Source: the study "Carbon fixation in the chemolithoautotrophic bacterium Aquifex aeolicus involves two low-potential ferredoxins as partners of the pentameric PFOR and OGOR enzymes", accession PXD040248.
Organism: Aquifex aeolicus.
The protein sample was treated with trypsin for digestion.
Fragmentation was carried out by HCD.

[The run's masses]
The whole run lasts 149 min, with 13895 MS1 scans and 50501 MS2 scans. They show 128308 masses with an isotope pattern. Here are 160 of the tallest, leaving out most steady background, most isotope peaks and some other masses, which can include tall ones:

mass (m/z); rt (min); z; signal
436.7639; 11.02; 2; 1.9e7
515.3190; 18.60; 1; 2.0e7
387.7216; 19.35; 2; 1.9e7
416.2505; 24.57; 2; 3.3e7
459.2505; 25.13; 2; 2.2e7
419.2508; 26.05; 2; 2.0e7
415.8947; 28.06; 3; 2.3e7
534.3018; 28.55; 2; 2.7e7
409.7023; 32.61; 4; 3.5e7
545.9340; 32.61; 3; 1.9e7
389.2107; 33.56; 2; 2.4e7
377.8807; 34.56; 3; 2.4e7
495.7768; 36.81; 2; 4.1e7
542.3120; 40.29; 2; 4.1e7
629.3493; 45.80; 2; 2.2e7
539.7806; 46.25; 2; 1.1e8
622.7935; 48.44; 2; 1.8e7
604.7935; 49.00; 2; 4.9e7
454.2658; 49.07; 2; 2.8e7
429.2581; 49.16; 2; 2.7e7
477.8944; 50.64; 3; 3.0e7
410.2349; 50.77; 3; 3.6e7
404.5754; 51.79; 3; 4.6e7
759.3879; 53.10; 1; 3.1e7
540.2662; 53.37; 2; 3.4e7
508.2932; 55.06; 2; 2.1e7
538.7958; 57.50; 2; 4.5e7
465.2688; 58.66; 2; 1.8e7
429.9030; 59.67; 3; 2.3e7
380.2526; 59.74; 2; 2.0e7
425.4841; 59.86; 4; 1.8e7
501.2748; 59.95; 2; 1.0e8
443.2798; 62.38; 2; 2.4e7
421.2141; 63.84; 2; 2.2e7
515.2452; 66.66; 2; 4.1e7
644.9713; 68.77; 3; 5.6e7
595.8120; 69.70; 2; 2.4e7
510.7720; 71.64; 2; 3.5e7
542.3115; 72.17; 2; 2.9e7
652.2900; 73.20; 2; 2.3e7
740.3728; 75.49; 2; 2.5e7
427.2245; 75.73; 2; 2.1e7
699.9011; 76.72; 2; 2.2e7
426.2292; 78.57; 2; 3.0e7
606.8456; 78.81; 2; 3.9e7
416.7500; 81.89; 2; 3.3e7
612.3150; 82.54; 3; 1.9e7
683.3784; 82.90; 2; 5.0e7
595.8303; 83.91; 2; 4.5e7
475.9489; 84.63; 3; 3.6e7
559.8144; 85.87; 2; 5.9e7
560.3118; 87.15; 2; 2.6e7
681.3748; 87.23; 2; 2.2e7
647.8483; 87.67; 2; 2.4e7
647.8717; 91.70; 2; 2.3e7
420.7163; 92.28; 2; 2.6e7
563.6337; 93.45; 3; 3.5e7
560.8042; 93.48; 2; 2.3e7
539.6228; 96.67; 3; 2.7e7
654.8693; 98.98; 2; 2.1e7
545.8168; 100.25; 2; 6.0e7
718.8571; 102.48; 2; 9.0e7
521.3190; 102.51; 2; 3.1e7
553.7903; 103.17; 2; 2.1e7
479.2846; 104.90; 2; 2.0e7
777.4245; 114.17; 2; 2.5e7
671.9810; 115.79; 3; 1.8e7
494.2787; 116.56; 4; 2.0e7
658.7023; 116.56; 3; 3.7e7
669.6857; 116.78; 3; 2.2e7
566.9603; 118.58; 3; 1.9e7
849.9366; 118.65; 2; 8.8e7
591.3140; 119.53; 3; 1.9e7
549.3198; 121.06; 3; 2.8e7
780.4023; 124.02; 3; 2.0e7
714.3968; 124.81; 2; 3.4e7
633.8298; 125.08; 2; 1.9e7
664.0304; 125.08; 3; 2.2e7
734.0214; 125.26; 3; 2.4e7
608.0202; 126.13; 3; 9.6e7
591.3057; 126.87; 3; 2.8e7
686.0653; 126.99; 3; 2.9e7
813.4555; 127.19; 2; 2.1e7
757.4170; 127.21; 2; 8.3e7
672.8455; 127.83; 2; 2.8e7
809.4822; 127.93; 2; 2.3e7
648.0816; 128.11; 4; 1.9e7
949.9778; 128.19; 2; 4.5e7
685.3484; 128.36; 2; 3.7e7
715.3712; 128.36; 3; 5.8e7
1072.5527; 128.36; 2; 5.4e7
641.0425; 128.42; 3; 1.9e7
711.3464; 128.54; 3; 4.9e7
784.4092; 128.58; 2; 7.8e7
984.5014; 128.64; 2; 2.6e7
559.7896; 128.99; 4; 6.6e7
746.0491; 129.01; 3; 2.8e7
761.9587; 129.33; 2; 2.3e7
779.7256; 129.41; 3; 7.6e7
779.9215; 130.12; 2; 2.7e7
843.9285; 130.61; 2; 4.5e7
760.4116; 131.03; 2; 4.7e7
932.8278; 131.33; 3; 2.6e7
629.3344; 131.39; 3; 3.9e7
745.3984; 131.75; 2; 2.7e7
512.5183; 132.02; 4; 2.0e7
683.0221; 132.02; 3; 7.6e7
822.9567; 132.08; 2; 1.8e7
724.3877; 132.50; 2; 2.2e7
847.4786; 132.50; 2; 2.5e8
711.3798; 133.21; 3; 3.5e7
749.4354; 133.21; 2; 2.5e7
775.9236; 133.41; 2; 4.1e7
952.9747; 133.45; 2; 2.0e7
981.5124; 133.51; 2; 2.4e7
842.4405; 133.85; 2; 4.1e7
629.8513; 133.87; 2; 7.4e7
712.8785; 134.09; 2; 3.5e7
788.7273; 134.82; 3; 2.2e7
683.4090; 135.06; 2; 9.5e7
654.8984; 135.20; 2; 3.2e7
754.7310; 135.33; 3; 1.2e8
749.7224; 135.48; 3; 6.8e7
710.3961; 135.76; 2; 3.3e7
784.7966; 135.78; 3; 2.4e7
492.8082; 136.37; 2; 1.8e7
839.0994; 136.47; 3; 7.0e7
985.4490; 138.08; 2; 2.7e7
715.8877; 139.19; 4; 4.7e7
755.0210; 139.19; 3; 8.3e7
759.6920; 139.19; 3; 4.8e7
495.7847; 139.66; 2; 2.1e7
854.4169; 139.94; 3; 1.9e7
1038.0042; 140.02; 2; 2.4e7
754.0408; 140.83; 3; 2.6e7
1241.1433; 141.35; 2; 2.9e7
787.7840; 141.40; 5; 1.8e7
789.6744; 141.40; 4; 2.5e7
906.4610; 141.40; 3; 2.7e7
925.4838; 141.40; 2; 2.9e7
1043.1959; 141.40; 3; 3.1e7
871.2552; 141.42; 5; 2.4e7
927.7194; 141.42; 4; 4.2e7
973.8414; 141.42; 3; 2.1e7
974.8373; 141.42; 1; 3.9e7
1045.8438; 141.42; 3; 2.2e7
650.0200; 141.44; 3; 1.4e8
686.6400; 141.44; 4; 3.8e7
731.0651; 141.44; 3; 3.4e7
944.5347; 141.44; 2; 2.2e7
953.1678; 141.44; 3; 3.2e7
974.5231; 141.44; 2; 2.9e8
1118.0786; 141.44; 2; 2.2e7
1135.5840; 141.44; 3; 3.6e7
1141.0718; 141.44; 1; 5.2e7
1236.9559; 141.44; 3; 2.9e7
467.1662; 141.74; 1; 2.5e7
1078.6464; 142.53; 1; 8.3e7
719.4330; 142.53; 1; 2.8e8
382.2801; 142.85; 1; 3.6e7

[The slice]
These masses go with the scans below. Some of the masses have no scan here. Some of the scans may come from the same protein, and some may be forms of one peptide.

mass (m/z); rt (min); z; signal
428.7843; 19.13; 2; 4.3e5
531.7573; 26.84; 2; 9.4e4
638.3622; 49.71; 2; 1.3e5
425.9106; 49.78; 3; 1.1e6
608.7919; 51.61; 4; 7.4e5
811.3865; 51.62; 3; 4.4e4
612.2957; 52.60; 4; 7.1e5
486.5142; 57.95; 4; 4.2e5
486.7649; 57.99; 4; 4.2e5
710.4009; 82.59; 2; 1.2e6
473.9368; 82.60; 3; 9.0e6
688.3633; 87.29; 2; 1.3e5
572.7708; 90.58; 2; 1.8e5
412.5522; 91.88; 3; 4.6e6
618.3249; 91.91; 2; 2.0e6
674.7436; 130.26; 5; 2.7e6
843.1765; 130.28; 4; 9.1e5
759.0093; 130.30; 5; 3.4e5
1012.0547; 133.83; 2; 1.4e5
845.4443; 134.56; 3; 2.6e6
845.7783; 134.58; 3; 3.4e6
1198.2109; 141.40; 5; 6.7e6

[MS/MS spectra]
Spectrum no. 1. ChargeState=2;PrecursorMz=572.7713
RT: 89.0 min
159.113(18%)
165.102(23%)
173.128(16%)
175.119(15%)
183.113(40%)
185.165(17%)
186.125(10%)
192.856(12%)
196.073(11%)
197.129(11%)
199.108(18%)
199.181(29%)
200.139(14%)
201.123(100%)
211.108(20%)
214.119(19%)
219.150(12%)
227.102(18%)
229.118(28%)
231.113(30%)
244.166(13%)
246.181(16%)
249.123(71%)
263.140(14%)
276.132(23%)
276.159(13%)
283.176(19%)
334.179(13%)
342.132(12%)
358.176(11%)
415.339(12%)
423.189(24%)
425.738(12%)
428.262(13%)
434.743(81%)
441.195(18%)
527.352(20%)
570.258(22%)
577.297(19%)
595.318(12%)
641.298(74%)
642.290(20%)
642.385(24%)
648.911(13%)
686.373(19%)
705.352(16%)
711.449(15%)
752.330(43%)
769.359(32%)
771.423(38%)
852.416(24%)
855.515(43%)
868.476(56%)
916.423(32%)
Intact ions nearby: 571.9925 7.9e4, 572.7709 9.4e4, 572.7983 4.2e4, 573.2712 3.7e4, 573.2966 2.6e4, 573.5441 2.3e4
Annotation: 276.159 y2, 423.189 y3, 570.258 y4, 641.298 y5, 769.359 y6, 916.423 y7, 229.118 b2, 577.297 y5-CH4SO, 705.352 y6-CH4SO, 752.330 y6-NH3, 211.108 b2-H2O, 358.176 b3-H2O, 201.123 a2
Putative peptide: EVFQAFM(ox)EK
Match probability: 99%
Could also be: -
Probable co-eluting peptide: EFPEDAPLVK, 2+, precursor 572.80. Ions: 246.181 y2, 527.352 y5, 642.385 y6, 771.423 y7, 868.476 y8

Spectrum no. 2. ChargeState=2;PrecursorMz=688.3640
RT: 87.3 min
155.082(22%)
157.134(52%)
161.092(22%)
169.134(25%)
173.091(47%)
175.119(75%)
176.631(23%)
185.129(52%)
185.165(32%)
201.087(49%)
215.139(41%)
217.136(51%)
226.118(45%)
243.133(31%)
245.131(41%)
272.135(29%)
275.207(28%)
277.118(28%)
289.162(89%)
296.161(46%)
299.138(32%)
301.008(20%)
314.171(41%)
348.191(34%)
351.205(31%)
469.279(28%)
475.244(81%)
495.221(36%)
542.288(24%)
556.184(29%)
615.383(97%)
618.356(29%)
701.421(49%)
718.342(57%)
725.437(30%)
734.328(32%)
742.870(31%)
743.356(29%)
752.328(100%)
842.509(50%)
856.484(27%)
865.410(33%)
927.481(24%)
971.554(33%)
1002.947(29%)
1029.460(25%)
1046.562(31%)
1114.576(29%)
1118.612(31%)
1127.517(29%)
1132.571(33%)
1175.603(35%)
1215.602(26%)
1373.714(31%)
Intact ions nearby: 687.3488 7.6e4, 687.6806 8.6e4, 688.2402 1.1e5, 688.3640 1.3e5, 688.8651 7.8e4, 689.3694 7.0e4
Annotation: none
Putative peptide: no confident match

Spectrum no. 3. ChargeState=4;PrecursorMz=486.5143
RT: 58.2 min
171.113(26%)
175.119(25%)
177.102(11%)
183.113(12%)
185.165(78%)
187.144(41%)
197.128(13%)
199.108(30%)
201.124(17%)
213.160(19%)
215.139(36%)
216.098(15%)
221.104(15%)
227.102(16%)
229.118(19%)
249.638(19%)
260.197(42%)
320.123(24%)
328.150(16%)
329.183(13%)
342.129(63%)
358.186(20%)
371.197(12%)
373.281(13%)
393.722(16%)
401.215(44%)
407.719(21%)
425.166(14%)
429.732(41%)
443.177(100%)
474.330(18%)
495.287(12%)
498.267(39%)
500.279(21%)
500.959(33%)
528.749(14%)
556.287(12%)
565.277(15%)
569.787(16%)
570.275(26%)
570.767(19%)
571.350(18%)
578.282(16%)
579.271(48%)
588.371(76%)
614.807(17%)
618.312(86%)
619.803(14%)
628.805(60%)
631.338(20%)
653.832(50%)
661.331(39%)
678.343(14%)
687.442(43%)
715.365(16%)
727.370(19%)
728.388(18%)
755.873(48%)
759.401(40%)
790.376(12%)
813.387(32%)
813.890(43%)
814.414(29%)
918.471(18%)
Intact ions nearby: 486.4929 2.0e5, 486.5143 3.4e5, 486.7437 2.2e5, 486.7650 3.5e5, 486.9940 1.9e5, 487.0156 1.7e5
Annotation: 260.197 y2, 373.281 y3, 187.144 y3^2, 474.330 y4, 588.371 y5, 687.442 y6, 500.959 y14^3, 199.108 b2, 328.150 b3, 443.177 b4, 579.271 b11^2, 628.805 b12^2, 678.343 b13^2, 571.350 y5-NH3, 425.166 b4-H2O, 619.803 b12-H2O^2, 171.113 a2, 216.098 internal-GSA, 329.183 internal-NTI, 342.129 internal-PED
Putative peptide: TPEDPKHHGSAVVNTIIK
Match probability: 99%
Could also be: -

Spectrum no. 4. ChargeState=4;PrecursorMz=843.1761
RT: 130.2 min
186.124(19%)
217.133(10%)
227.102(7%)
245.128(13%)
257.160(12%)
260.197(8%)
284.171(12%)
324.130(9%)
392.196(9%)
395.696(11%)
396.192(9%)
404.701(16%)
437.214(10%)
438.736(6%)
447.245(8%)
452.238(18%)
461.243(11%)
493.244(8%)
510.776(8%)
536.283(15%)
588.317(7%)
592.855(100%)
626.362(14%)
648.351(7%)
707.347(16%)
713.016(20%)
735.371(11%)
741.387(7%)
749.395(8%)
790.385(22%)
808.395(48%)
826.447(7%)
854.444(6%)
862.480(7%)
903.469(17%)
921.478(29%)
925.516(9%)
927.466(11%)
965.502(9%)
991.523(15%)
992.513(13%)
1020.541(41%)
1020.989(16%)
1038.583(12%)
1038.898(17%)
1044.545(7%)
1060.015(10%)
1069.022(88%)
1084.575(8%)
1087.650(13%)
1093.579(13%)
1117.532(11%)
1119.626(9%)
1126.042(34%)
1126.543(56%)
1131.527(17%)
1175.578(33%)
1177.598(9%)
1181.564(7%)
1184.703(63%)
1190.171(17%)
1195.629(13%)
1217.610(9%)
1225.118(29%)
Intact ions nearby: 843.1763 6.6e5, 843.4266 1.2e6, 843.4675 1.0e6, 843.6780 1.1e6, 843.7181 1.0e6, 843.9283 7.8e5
Annotation: 284.171 y2, 626.362 y5, 741.387 y6, 927.466 y15^2, 1069.022 y18^2, 713.016 y18^3, 1126.042 y19^2, 1175.578 y20^2, 1225.118 y21^2, 324.130 b3, 437.214 b4, 536.283 b5, 707.347 b7, 808.395 b8, 404.701 b8^2, 921.478 b9, 461.243 b9^2, 1020.541 b10, 510.776 b10^2, 790.385 b22^3, 1060.015 y18-H2O^2, 1117.532 y19-NH3^2, 395.696 b8-H2O^2, 396.192 b8-NH3^2, 903.469 b9-H2O, 452.238 b9-H2O^2, 1126.543 y19^2 13C
Putative peptide: GHELVGNTIVVNPGEFEEGRYAFLDLTQHK
Match probability: 90%
Could also be: -
Probable co-eluting peptide: AGKPFFTIEPEIVDKDGNKVPPNTVGFLVIK, 4+, precursor 843.22. Ions: 257.160 b3, 260.197 y2, 648.351 b6, 749.395 b7, 862.480 b8, 991.523 b9, 1087.650 y10, 1184.703 y11

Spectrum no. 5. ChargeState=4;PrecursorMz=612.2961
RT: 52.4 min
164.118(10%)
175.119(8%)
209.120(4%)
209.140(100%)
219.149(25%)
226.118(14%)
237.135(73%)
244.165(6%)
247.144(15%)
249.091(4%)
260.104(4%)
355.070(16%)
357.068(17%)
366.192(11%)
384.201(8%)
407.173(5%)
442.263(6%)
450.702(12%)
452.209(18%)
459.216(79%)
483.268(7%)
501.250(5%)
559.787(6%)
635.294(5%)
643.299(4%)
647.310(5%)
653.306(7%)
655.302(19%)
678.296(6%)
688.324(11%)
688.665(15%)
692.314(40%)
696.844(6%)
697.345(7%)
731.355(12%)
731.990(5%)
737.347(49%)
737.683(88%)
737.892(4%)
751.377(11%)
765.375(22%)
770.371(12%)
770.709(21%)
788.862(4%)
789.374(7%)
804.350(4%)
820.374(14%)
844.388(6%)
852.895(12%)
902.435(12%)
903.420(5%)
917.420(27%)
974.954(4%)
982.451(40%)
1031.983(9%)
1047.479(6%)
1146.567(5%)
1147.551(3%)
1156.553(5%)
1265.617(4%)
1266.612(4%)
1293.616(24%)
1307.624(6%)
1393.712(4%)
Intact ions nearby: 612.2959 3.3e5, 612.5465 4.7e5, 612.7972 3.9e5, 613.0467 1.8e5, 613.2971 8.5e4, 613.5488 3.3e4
Annotation: 175.119 y1, 635.294 y5, 692.314 y6, 820.374 y7, 917.420 y8, 459.216 y8^2, 653.306 y12^2, 731.355 y13^2, 788.862 y14^2, 852.895 y15^2, 902.435 y16^2, 982.451 y17^2, 655.302 y17^3, 1031.983 y18^2, 688.324 y18^3, 737.347 y19^3, 770.371 y20^3, 237.135 b2, 384.201 b3, 483.268 b4, 643.299 b5, 696.844 b12^2, 765.375 b13^2, 450.702 y8-NH3^2, 844.388 y15-NH3^2, 366.192 b3-H2O, 209.140 a2, 219.149 internal-VF-CO, 226.118 internal-PQ, 247.144 internal-VF, 260.104 internal-VC(cam), 407.173 internal-FVC(cam), 688.665 y18^3 13C, 697.345 b12^2 13C, 737.683 y19^3 13C, 770.709 y20^3 13C
Putative peptide: HVFVC(cam)VQDRPPGHPQGSC(pam)AQR
Match probability: 70%
Could also be: -

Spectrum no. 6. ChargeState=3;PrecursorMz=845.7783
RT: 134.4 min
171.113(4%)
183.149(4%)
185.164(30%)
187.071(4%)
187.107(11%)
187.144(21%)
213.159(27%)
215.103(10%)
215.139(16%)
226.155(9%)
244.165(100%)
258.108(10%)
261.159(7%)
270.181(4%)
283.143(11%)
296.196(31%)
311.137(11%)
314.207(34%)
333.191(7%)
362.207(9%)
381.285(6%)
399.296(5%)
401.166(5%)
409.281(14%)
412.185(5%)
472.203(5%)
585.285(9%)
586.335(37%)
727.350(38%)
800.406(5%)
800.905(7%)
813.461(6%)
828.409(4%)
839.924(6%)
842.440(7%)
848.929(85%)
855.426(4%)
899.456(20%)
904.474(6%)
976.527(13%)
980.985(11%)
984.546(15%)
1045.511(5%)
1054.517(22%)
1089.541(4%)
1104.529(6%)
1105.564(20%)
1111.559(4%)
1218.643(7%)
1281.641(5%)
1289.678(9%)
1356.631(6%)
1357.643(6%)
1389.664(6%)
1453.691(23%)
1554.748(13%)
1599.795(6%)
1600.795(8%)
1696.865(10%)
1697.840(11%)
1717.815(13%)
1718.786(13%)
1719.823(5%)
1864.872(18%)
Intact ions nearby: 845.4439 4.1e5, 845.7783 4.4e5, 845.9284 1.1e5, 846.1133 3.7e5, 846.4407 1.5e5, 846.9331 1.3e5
Annotation: 244.165 y2, 585.285 y5, 842.440 y7, 1389.664 y12, 1599.795 y14, 800.406 y14^2, 1696.865 y15, 848.929 y15^2, 899.456 y16^2, 980.985 y17^2, 1054.517 y18^2, 213.159 b2, 314.207 b3, 226.155 y2-H2O, 839.924 y15-H2O^2, 1045.511 y18-H2O^2, 296.196 b3-H2O, 409.281 b4-H2O, 185.164 a2, 171.113 internal-IG, 187.071 internal-GE, 187.107 internal-VD-CO, 187.144 internal-TI-CO, 215.103 internal-VD, 215.139 internal-TI, 261.159 internal-IF, 283.143 internal-FY-CO, 311.137 internal-FY, 362.207 internal-TIF, 412.185 internal-FYT, 800.905 y14^2 13C, 1600.795 y14 13C
Putative peptide: LVTIFYTPPIGEFVDRTPEDPK picked at isotope +1
Match probability: 98%
Could also be: -

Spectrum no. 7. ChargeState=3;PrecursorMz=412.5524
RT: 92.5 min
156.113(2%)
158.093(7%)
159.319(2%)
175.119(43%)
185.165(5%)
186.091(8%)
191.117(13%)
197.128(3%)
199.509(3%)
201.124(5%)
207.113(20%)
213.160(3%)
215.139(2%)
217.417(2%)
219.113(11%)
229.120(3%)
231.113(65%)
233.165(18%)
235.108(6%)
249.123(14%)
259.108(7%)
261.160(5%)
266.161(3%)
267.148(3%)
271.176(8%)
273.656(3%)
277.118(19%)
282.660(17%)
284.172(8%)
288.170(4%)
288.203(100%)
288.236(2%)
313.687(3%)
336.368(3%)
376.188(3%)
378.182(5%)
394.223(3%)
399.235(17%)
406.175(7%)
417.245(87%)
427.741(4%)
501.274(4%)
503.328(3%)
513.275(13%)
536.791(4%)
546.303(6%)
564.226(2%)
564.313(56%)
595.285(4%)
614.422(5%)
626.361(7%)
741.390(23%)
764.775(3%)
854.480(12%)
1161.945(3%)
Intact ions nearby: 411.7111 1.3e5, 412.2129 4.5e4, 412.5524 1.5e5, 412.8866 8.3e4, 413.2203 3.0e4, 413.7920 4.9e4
Compared with scan 4, the neutral mass is about 2134.04 Da lighter. Recurring here: scan 4's y2, y5 and y6.
Annotation: 284.172 y2, 513.275 y4, 626.361 y5, 313.687 y5^2, 741.390 y6, 854.480 y7, 427.741 y7^2, 501.274 y8^2, 536.791 y9^2, 235.108 b2, 266.161 y2-H2O, 267.148 y2-NH3, 207.113 a2
Putative peptide: YAFLDLTQHK
Match probability: 99%
Could also be: -

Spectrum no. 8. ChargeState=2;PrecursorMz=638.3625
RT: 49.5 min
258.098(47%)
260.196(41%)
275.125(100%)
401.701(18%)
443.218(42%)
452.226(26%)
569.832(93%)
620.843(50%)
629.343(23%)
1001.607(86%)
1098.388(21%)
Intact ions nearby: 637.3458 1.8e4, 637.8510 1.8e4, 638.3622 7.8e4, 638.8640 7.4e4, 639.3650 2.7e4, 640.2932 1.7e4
Annotation: 260.196 y2, 1001.607 y10, 569.832 y11^2, 275.125 b2, 401.701 b8^2, 452.226 b9^2, 443.218 b9-H2O^2
Putative peptide: HHGSAVVNTIIK
Match probability: 90%
Could also be: -

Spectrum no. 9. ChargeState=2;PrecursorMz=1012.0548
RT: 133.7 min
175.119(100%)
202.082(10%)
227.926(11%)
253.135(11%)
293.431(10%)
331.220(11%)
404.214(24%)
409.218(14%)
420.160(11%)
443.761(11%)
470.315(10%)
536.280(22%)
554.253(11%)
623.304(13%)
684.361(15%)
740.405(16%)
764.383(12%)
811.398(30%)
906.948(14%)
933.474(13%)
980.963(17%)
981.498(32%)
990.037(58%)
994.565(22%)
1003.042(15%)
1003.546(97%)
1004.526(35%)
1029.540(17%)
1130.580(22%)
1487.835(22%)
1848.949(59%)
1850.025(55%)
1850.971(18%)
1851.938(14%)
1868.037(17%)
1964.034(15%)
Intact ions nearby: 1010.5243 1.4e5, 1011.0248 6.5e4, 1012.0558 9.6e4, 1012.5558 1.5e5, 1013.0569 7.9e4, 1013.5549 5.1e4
Annotation: 175.119 y1, 536.280 y4, 1029.540 y9, 1130.580 y10, 470.315 b4, 994.565 b8, 1487.835 b13, 1003.042 p-H2O^2, 1003.546 p-NH3^2
Putative peptide: RLVTIFYTPPIGEFVDR
Match probability: 90%
Could also be: -

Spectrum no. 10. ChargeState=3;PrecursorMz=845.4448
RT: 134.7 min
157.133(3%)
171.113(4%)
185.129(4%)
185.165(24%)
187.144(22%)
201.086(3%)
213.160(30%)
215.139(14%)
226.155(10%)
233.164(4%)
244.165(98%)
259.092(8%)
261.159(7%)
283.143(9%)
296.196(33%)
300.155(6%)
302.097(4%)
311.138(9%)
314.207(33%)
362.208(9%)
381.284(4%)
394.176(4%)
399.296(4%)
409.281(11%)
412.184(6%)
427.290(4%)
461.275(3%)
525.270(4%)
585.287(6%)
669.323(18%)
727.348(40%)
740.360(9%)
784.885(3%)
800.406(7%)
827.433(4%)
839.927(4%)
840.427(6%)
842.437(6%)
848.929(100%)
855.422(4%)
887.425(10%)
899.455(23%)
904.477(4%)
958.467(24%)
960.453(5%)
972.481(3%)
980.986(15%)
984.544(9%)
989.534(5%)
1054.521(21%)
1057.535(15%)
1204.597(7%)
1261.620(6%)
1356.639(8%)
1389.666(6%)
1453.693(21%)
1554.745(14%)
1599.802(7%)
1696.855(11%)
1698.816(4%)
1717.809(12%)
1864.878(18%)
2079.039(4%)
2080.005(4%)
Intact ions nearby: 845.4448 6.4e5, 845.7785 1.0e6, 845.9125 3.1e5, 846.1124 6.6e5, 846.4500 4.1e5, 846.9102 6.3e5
Annotation: 244.165 y2, 585.287 y5, 842.437 y7, 1389.666 y12, 1599.802 y14, 800.406 y14^2, 1696.855 y15, 848.929 y15^2, 899.455 y16^2, 980.986 y17^2, 1054.521 y18^2, 213.160 b2, 314.207 b3, 427.290 b4, 226.155 y2-H2O, 839.927 y15-H2O^2, 972.481 y17-NH3^2, 296.196 b3-H2O, 409.281 b4-H2O, 185.165 a2, 399.296 a4, 171.113 internal-IG, 187.144 internal-TI-CO, 215.139 internal-TI, 233.164 internal-IF-CO, 261.159 internal-IF, 283.143 internal-FY-CO, 300.155 internal-IGE, 311.138 internal-FY, 362.208 internal-TIF, 394.176 internal-FYT-H2O, 412.184 internal-FYT, 461.275 internal-VTIF, 525.270 internal-TIFY, 840.427 y15-H2O^2 13C
Putative peptide: LVTIFYTPPIGEFVDRTPEDPK
Match probability: 99%
Could also be: -

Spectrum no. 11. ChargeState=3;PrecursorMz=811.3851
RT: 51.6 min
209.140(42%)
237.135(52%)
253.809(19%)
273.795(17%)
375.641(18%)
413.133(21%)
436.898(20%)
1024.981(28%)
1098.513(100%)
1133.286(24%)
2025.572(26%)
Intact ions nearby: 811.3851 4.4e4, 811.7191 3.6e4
Annotation: 1024.981 y18^2, 1098.513 y19^2, 237.135 b2, 209.140 a2
Putative peptide: HVFVC(cam)VQDRPPGHPQGSC(cam)AQR
Match probability: 60%
Could also be: -

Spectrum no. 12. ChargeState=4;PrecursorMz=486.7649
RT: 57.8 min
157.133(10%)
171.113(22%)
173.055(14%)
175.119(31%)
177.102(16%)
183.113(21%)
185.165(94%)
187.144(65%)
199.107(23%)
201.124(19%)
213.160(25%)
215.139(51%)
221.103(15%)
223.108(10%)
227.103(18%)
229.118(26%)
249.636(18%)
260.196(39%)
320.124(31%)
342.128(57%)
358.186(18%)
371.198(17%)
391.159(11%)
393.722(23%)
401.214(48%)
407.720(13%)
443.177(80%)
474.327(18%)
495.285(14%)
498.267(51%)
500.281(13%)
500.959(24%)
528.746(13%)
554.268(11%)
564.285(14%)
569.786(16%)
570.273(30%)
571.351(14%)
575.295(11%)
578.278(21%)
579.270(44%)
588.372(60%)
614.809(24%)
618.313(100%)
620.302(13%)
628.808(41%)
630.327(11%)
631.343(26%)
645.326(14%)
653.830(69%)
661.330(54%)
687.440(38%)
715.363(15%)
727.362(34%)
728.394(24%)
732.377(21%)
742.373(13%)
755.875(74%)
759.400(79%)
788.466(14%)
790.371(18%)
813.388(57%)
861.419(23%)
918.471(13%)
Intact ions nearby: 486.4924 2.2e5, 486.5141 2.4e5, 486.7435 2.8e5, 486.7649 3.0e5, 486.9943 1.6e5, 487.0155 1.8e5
Annotation: 260.196 y2, 187.144 y3^2, 474.327 y4, 588.372 y5, 687.440 y6, 500.959 y14^3, 199.107 b2, 443.177 b4, 579.270 b11^2, 628.808 b12^2, 571.351 y5-NH3, 171.113 a2, 342.128 internal-PED
Putative peptide: TPEDPKHHGSAVVNTIIK picked at isotope +1
Match probability: 90%
Could also be: -

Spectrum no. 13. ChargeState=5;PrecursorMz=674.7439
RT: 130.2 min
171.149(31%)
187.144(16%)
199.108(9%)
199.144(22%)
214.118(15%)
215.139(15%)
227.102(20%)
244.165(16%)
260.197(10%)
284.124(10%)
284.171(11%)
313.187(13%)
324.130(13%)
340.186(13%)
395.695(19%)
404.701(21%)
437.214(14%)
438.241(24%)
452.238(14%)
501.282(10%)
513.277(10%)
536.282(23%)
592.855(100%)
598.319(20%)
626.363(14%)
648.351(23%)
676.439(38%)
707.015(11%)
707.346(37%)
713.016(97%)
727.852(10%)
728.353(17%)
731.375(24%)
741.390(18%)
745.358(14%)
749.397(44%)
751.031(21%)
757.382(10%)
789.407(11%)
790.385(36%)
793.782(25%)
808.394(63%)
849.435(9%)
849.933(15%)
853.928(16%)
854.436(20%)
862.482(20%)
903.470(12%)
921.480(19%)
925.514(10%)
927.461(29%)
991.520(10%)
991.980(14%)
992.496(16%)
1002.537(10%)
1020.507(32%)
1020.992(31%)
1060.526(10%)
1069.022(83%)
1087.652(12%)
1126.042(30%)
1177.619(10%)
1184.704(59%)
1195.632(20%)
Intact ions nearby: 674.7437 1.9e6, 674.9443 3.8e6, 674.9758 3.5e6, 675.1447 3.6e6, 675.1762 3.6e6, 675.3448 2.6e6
The same neutral mass as scan 4, at another charge and at about the same time. Shared peaks include that scan's b22^3, y2, y5, y6, y15^2, y18^2, y18^3 and y19^2.
Annotation: 284.171 y2, 513.277 y4, 626.363 y5, 741.390 y6, 789.407 y13^2, 853.928 y14^2, 927.461 y15^2, 991.980 y16^2, 1069.022 y18^2, 713.016 y18^3, 1126.042 y19^2, 751.031 y19^3, 324.130 b3, 437.214 b4, 536.282 b5, 707.346 b7, 808.394 b8, 404.701 b8^2, 921.480 b9, 790.385 b22^3, 395.695 b8-H2O^2, 903.470 b9-H2O, 452.238 b9-H2O^2, 1002.537 b10-H2O, 171.149 internal-VV-CO, 187.144 internal-TI-CO, 199.144 internal-VV, 214.118 internal-VN, 215.139 internal-TI, 284.124 internal-PGE, 313.187 internal-VVN, 854.436 y14^2 13C
Putative peptide: GHELVGNTIVVNPGEFEEGRYAFLDLTQHK
Match probability: 99%
Could also be: -
Probable co-eluting peptide: AGKPFFTIEPEIVDKDGNKVPPNTVGFLVIK, 5+, precursor 674.78. Ions: 260.197 y2, 501.282 b5, 648.351 b6, 676.439 y6, 749.397 b7, 862.482 b8, 991.520 b9, 1087.652 y10, 1184.704 y11

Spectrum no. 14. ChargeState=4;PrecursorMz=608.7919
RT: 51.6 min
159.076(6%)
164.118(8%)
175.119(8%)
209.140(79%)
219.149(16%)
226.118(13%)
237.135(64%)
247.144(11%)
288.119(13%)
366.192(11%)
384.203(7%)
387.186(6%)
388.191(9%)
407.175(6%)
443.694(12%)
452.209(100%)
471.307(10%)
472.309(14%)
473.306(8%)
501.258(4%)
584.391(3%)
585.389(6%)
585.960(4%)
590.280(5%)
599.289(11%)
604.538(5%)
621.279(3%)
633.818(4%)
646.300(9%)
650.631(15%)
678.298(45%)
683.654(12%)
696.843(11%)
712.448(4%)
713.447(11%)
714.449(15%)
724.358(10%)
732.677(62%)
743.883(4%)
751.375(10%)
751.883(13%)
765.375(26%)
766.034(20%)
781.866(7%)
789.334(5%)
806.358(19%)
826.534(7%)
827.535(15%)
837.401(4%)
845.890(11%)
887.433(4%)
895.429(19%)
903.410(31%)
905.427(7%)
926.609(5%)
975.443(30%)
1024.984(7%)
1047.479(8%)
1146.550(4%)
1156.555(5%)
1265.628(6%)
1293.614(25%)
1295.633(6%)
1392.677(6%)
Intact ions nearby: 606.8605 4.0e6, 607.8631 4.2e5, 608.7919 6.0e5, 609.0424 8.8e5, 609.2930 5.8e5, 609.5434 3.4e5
Annotation: 175.119 y1, 621.279 y5, 678.298 y6, 806.358 y7, 903.410 y8, 452.209 y8^2, 646.300 y12^2, 724.358 y13^2, 781.866 y14^2, 845.890 y15^2, 895.429 y16^2, 975.443 y17^2, 650.631 y17^3, 1024.984 y18^2, 683.654 y18^3, 732.677 y19^3, 237.135 b2, 384.203 b3, 1392.677 b12, 696.843 b12^2, 765.375 b13^2, 789.334 y7-NH3, 443.694 y8-NH3^2, 366.192 b3-H2O, 209.140 a2, 604.538 p-NH3^4, 219.149 internal-VF-CO, 226.118 internal-PQ, 247.144 internal-VF, 407.175 internal-FVC(cam)
Putative peptide: HVFVC(cam)VQDRPPGHPQGSC(cam)AQR
Match probability: 99%
Could also be: -

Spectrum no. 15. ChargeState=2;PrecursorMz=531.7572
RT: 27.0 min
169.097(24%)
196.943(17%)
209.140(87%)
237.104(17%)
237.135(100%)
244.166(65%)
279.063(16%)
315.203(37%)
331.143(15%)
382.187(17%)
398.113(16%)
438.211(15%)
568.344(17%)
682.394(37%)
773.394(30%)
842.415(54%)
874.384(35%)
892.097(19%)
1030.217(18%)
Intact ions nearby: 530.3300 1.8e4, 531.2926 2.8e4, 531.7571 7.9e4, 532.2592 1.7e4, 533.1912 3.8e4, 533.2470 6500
Annotation: none
Putative peptide: unknown

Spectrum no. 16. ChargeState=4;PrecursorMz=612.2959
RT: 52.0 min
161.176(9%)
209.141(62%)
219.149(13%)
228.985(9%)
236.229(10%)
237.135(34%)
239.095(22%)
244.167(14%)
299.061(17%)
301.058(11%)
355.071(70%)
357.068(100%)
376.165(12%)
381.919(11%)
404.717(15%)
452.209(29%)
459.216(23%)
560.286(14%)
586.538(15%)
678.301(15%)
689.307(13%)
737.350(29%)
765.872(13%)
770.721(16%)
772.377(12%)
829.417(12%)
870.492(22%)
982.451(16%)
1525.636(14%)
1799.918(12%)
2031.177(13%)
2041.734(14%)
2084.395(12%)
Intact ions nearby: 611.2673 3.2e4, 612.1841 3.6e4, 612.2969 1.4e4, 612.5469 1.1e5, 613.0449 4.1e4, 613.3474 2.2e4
Annotation: 678.301 y6, 452.209 y8^2, 982.451 y17^2, 737.350 y19^3, 237.135 b2, 772.377 b13^2, 209.141 a2
Putative peptide: HVFVC(pam)VQDRPPGHPQGSC(cam)AQR
Match probability: 35%
Could also be: -

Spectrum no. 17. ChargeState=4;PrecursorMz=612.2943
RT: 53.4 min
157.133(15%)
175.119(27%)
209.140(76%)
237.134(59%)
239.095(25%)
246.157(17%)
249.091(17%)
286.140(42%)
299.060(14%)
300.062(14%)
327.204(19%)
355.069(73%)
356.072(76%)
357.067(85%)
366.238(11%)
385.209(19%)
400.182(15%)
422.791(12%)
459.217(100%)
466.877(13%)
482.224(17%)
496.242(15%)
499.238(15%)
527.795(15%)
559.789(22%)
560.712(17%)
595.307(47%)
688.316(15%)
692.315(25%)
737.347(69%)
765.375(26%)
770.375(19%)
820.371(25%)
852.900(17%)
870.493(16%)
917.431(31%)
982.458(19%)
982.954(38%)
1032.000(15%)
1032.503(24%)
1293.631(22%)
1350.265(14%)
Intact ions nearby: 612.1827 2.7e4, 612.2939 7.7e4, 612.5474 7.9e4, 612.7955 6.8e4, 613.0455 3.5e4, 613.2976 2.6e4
Annotation: 175.119 y1, 692.315 y6, 820.371 y7, 917.431 y8, 459.217 y8^2, 852.900 y15^2, 982.458 y17^2, 1032.000 y18^2, 688.316 y18^3, 737.347 y19^3, 770.375 y20^3, 237.134 b2, 765.375 b13^2, 209.140 a2, 982.954 y17^2 13C, 1032.503 y18^2 13C
Putative peptide: HVFVC(cam)VQDRPPGHPQGSC(pam)AQR
Match probability: 35%
Could also be: -

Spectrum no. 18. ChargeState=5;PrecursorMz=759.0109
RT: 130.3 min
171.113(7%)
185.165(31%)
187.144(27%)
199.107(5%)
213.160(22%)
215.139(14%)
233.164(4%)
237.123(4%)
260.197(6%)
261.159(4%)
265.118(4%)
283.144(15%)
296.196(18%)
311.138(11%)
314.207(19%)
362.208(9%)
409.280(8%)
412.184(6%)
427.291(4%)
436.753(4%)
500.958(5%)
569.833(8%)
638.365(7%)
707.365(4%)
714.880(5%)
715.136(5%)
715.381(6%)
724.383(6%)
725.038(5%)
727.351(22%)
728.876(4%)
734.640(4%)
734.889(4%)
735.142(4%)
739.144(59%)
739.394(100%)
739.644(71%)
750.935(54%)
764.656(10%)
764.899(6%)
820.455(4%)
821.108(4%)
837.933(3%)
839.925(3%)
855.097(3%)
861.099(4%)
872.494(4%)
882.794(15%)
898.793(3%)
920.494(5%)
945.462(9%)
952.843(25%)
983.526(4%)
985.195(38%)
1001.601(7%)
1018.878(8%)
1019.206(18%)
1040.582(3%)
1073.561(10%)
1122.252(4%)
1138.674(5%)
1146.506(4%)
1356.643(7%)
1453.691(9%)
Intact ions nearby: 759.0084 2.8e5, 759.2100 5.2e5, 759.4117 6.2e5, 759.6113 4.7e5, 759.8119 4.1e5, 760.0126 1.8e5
Against scan 10, this peptide measures about 1256.71 Da heavier. Shared peaks include that scan's b2, b3 and b4.
Annotation: 260.197 y2, 187.144 y3^2, 1001.601 y10, 1138.674 y11, 569.833 y11^2, 638.365 y12^2, 750.935 y14^2, 500.958 y14^3, 882.794 y24^3, 920.494 y25^3, 952.843 y26^3, 985.195 y27^3, 1018.878 y28^3, 1122.252 y30^3, 213.160 b2, 314.207 b3, 427.291 b4, 296.196 b3-H2O, 409.280 b4-H2O, 820.455 b7-H2O, 185.165 a2, 362.208 internal-TIF, 412.184 internal-FYT, 1019.206 y28^3 13C
Putative peptide: LVTIFYTPPIGEFVDRTPEDPKHHGSAVVNTIIK
Match probability: 90%
Could also be: -

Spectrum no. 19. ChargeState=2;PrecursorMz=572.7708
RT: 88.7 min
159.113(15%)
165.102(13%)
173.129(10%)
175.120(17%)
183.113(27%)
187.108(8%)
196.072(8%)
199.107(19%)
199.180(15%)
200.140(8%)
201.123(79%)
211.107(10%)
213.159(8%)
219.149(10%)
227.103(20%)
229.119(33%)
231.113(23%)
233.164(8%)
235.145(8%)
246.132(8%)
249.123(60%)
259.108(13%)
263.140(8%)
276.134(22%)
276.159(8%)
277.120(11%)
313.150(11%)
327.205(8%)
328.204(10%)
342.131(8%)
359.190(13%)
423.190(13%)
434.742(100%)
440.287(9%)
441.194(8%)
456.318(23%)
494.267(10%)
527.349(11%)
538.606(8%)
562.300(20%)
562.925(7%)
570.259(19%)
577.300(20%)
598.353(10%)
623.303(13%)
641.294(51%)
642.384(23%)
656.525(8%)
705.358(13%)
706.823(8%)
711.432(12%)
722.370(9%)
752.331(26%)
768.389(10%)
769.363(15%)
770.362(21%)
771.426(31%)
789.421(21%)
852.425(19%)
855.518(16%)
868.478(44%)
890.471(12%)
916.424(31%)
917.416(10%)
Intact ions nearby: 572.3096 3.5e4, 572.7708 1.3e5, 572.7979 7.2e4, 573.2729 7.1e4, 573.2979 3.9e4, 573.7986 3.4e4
Same precursor as scan 1 and at about the same time. Recurring here: that scan's b2, y2, y3, y4, y5, y6 and y7.
Annotation: 276.159 y2, 423.190 y3, 570.259 y4, 641.294 y5, 769.363 y6, 916.424 y7, 229.119 b2, 359.190 y3-CH4SO, 277.120 y4-NH3^2, 577.300 y5-CH4SO, 705.358 y6-CH4SO, 752.331 y6-NH3, 852.425 y7-CH4SO, 211.107 b2-H2O, 201.123 a2
Putative peptide: EVFQAFM(ox)EK
Match probability: 99%
Could also be: -
Probable co-eluting peptide: EFPEDAPLVK, 2+, precursor 572.80. Ions: 456.318 y4, 642.384 y6, 771.426 y7, 868.478 y8

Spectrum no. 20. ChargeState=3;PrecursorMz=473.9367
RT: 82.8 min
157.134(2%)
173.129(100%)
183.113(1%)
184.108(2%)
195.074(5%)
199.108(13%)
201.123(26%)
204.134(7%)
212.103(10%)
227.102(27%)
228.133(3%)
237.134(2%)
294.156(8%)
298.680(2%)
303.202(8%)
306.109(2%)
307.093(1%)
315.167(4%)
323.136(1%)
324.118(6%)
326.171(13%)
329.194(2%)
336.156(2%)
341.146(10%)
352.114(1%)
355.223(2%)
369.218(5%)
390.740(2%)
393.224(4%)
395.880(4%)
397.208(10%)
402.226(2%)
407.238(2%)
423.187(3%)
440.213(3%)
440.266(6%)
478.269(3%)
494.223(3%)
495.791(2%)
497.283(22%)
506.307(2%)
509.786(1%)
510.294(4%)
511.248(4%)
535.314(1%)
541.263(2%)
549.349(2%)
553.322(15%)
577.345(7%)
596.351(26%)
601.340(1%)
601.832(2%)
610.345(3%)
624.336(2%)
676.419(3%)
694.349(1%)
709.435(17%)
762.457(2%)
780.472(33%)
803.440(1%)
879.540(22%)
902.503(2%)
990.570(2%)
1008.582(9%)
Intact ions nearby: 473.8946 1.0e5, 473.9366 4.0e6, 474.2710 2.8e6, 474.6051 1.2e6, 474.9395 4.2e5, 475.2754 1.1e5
Annotation: 204.134 y2, 303.202 y3, 440.266 y4, 497.283 y5, 596.351 y6, 298.680 y6^2, 709.435 y7, 355.223 y7^2, 780.472 y8, 390.740 y8^2, 879.540 y9, 1008.582 y10, 553.322 y11^2, 369.218 y11^3, 610.345 y12^2, 201.123 b2, 315.167 b3, 541.263 b5, 990.570 y10-H2O, 495.791 y10-H2O^2, 601.340 y12-H2O^2, 601.832 y12-NH3^2, 183.113 b2-H2O, 173.129 a2, 184.108 internal-NP-CO, 199.108 internal-PE-CO, 212.103 internal-NP, 227.102 internal-PE, 228.133 internal-LN, 237.134 internal-HV, 294.156 internal-VGH, 323.136 internal-NPE-H2O, 326.171 internal-PEV, 341.146 internal-NPE, 393.224 internal-VGHV, 397.208 internal-PEVA, 407.238 internal-IVGH, 440.213 internal-NPEV, 510.294 internal-PEVAI
Putative peptide: SLNPEVAIVGHVGK
Match probability: 99%
Could also be: -

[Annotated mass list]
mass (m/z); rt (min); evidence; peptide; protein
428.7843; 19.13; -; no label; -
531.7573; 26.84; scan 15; no label; -
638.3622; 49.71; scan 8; HHGSAVVNTIIK; Metallophosphoesterase TT1561-like domain-containing protein (O67769)
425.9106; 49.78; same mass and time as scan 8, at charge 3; HHGSAVVNTIIK; Metallophosphoesterase TT1561-like domain-containing protein (O67769)
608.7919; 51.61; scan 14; HVFVC(cam)VQDRPPGHPQGSC(cam)AQR; fdx4
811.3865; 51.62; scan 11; HVFVC(cam)VQDRPPGHPQGSC(cam)AQR (uncertain); fdx4, if the peptide is right
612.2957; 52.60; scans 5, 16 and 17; HVFVC(cam)VQDRPPGHPQGSC(pam)AQR (uncertain); fdx4, if the peptide is right
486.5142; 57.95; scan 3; TPEDPKHHGSAVVNTIIK; Metallophosphoesterase TT1561-like domain-containing protein (O67769)
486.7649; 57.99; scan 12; TPEDPKHHGSAVVNTIIK picked at isotope +1; Metallophosphoesterase TT1561-like domain-containing protein (O67769)
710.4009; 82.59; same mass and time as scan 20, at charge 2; SLNPEVAIVGHVGK; Metallophosphoesterase TT1561-like domain-containing protein (O67769)
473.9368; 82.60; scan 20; SLNPEVAIVGHVGK; Metallophosphoesterase TT1561-like domain-containing protein (O67769)
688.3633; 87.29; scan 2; no label; -
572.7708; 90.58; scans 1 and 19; EVFQAFM(ox)EK; fdx4
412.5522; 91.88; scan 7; YAFLDLTQHK; Metallophosphoesterase TT1561-like domain-containing protein (O67769)
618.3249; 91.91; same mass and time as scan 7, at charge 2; YAFLDLTQHK; Metallophosphoesterase TT1561-like domain-containing protein (O67769)
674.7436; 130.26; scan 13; GHELVGNTIVVNPGEFEEGRYAFLDLTQHK; Metallophosphoesterase TT1561-like domain-containing protein (O67769)
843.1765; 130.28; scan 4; GHELVGNTIVVNPGEFEEGRYAFLDLTQHK; Metallophosphoesterase TT1561-like domain-containing protein (O67769)
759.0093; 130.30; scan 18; LVTIFYTPPIGEFVDRTPEDPKHHGSAVVNTIIK; Metallophosphoesterase TT1561-like domain-containing protein (O67769)
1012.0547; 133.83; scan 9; RLVTIFYTPPIGEFVDR; Metallophosphoesterase TT1561-like domain-containing protein (O67769)
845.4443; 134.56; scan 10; LVTIFYTPPIGEFVDRTPEDPK; Metallophosphoesterase TT1561-like domain-containing protein (O67769)
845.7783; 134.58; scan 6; LVTIFYTPPIGEFVDRTPEDPK picked at isotope +1; Metallophosphoesterase TT1561-like domain-containing protein (O67769)
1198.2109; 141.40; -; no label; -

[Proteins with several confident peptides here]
- Scans 1, 14 and 19: 2 peptides of Ferredoxin, 2Fe-2S (fdx4, O66511). These scans cover residues 6-26 and 30-38 of its 111 residues. Scans 5, 11, 16 and 17 may belong here too.
- Scans 3, 4, 6, 7, 8, 9, 10, 12, 13, 18 and 20: 8 peptides of Metallophosphoesterase TT1561-like domain-containing protein (aq_1956, O67769). These scans cover residues 175-253 of its 260 residues.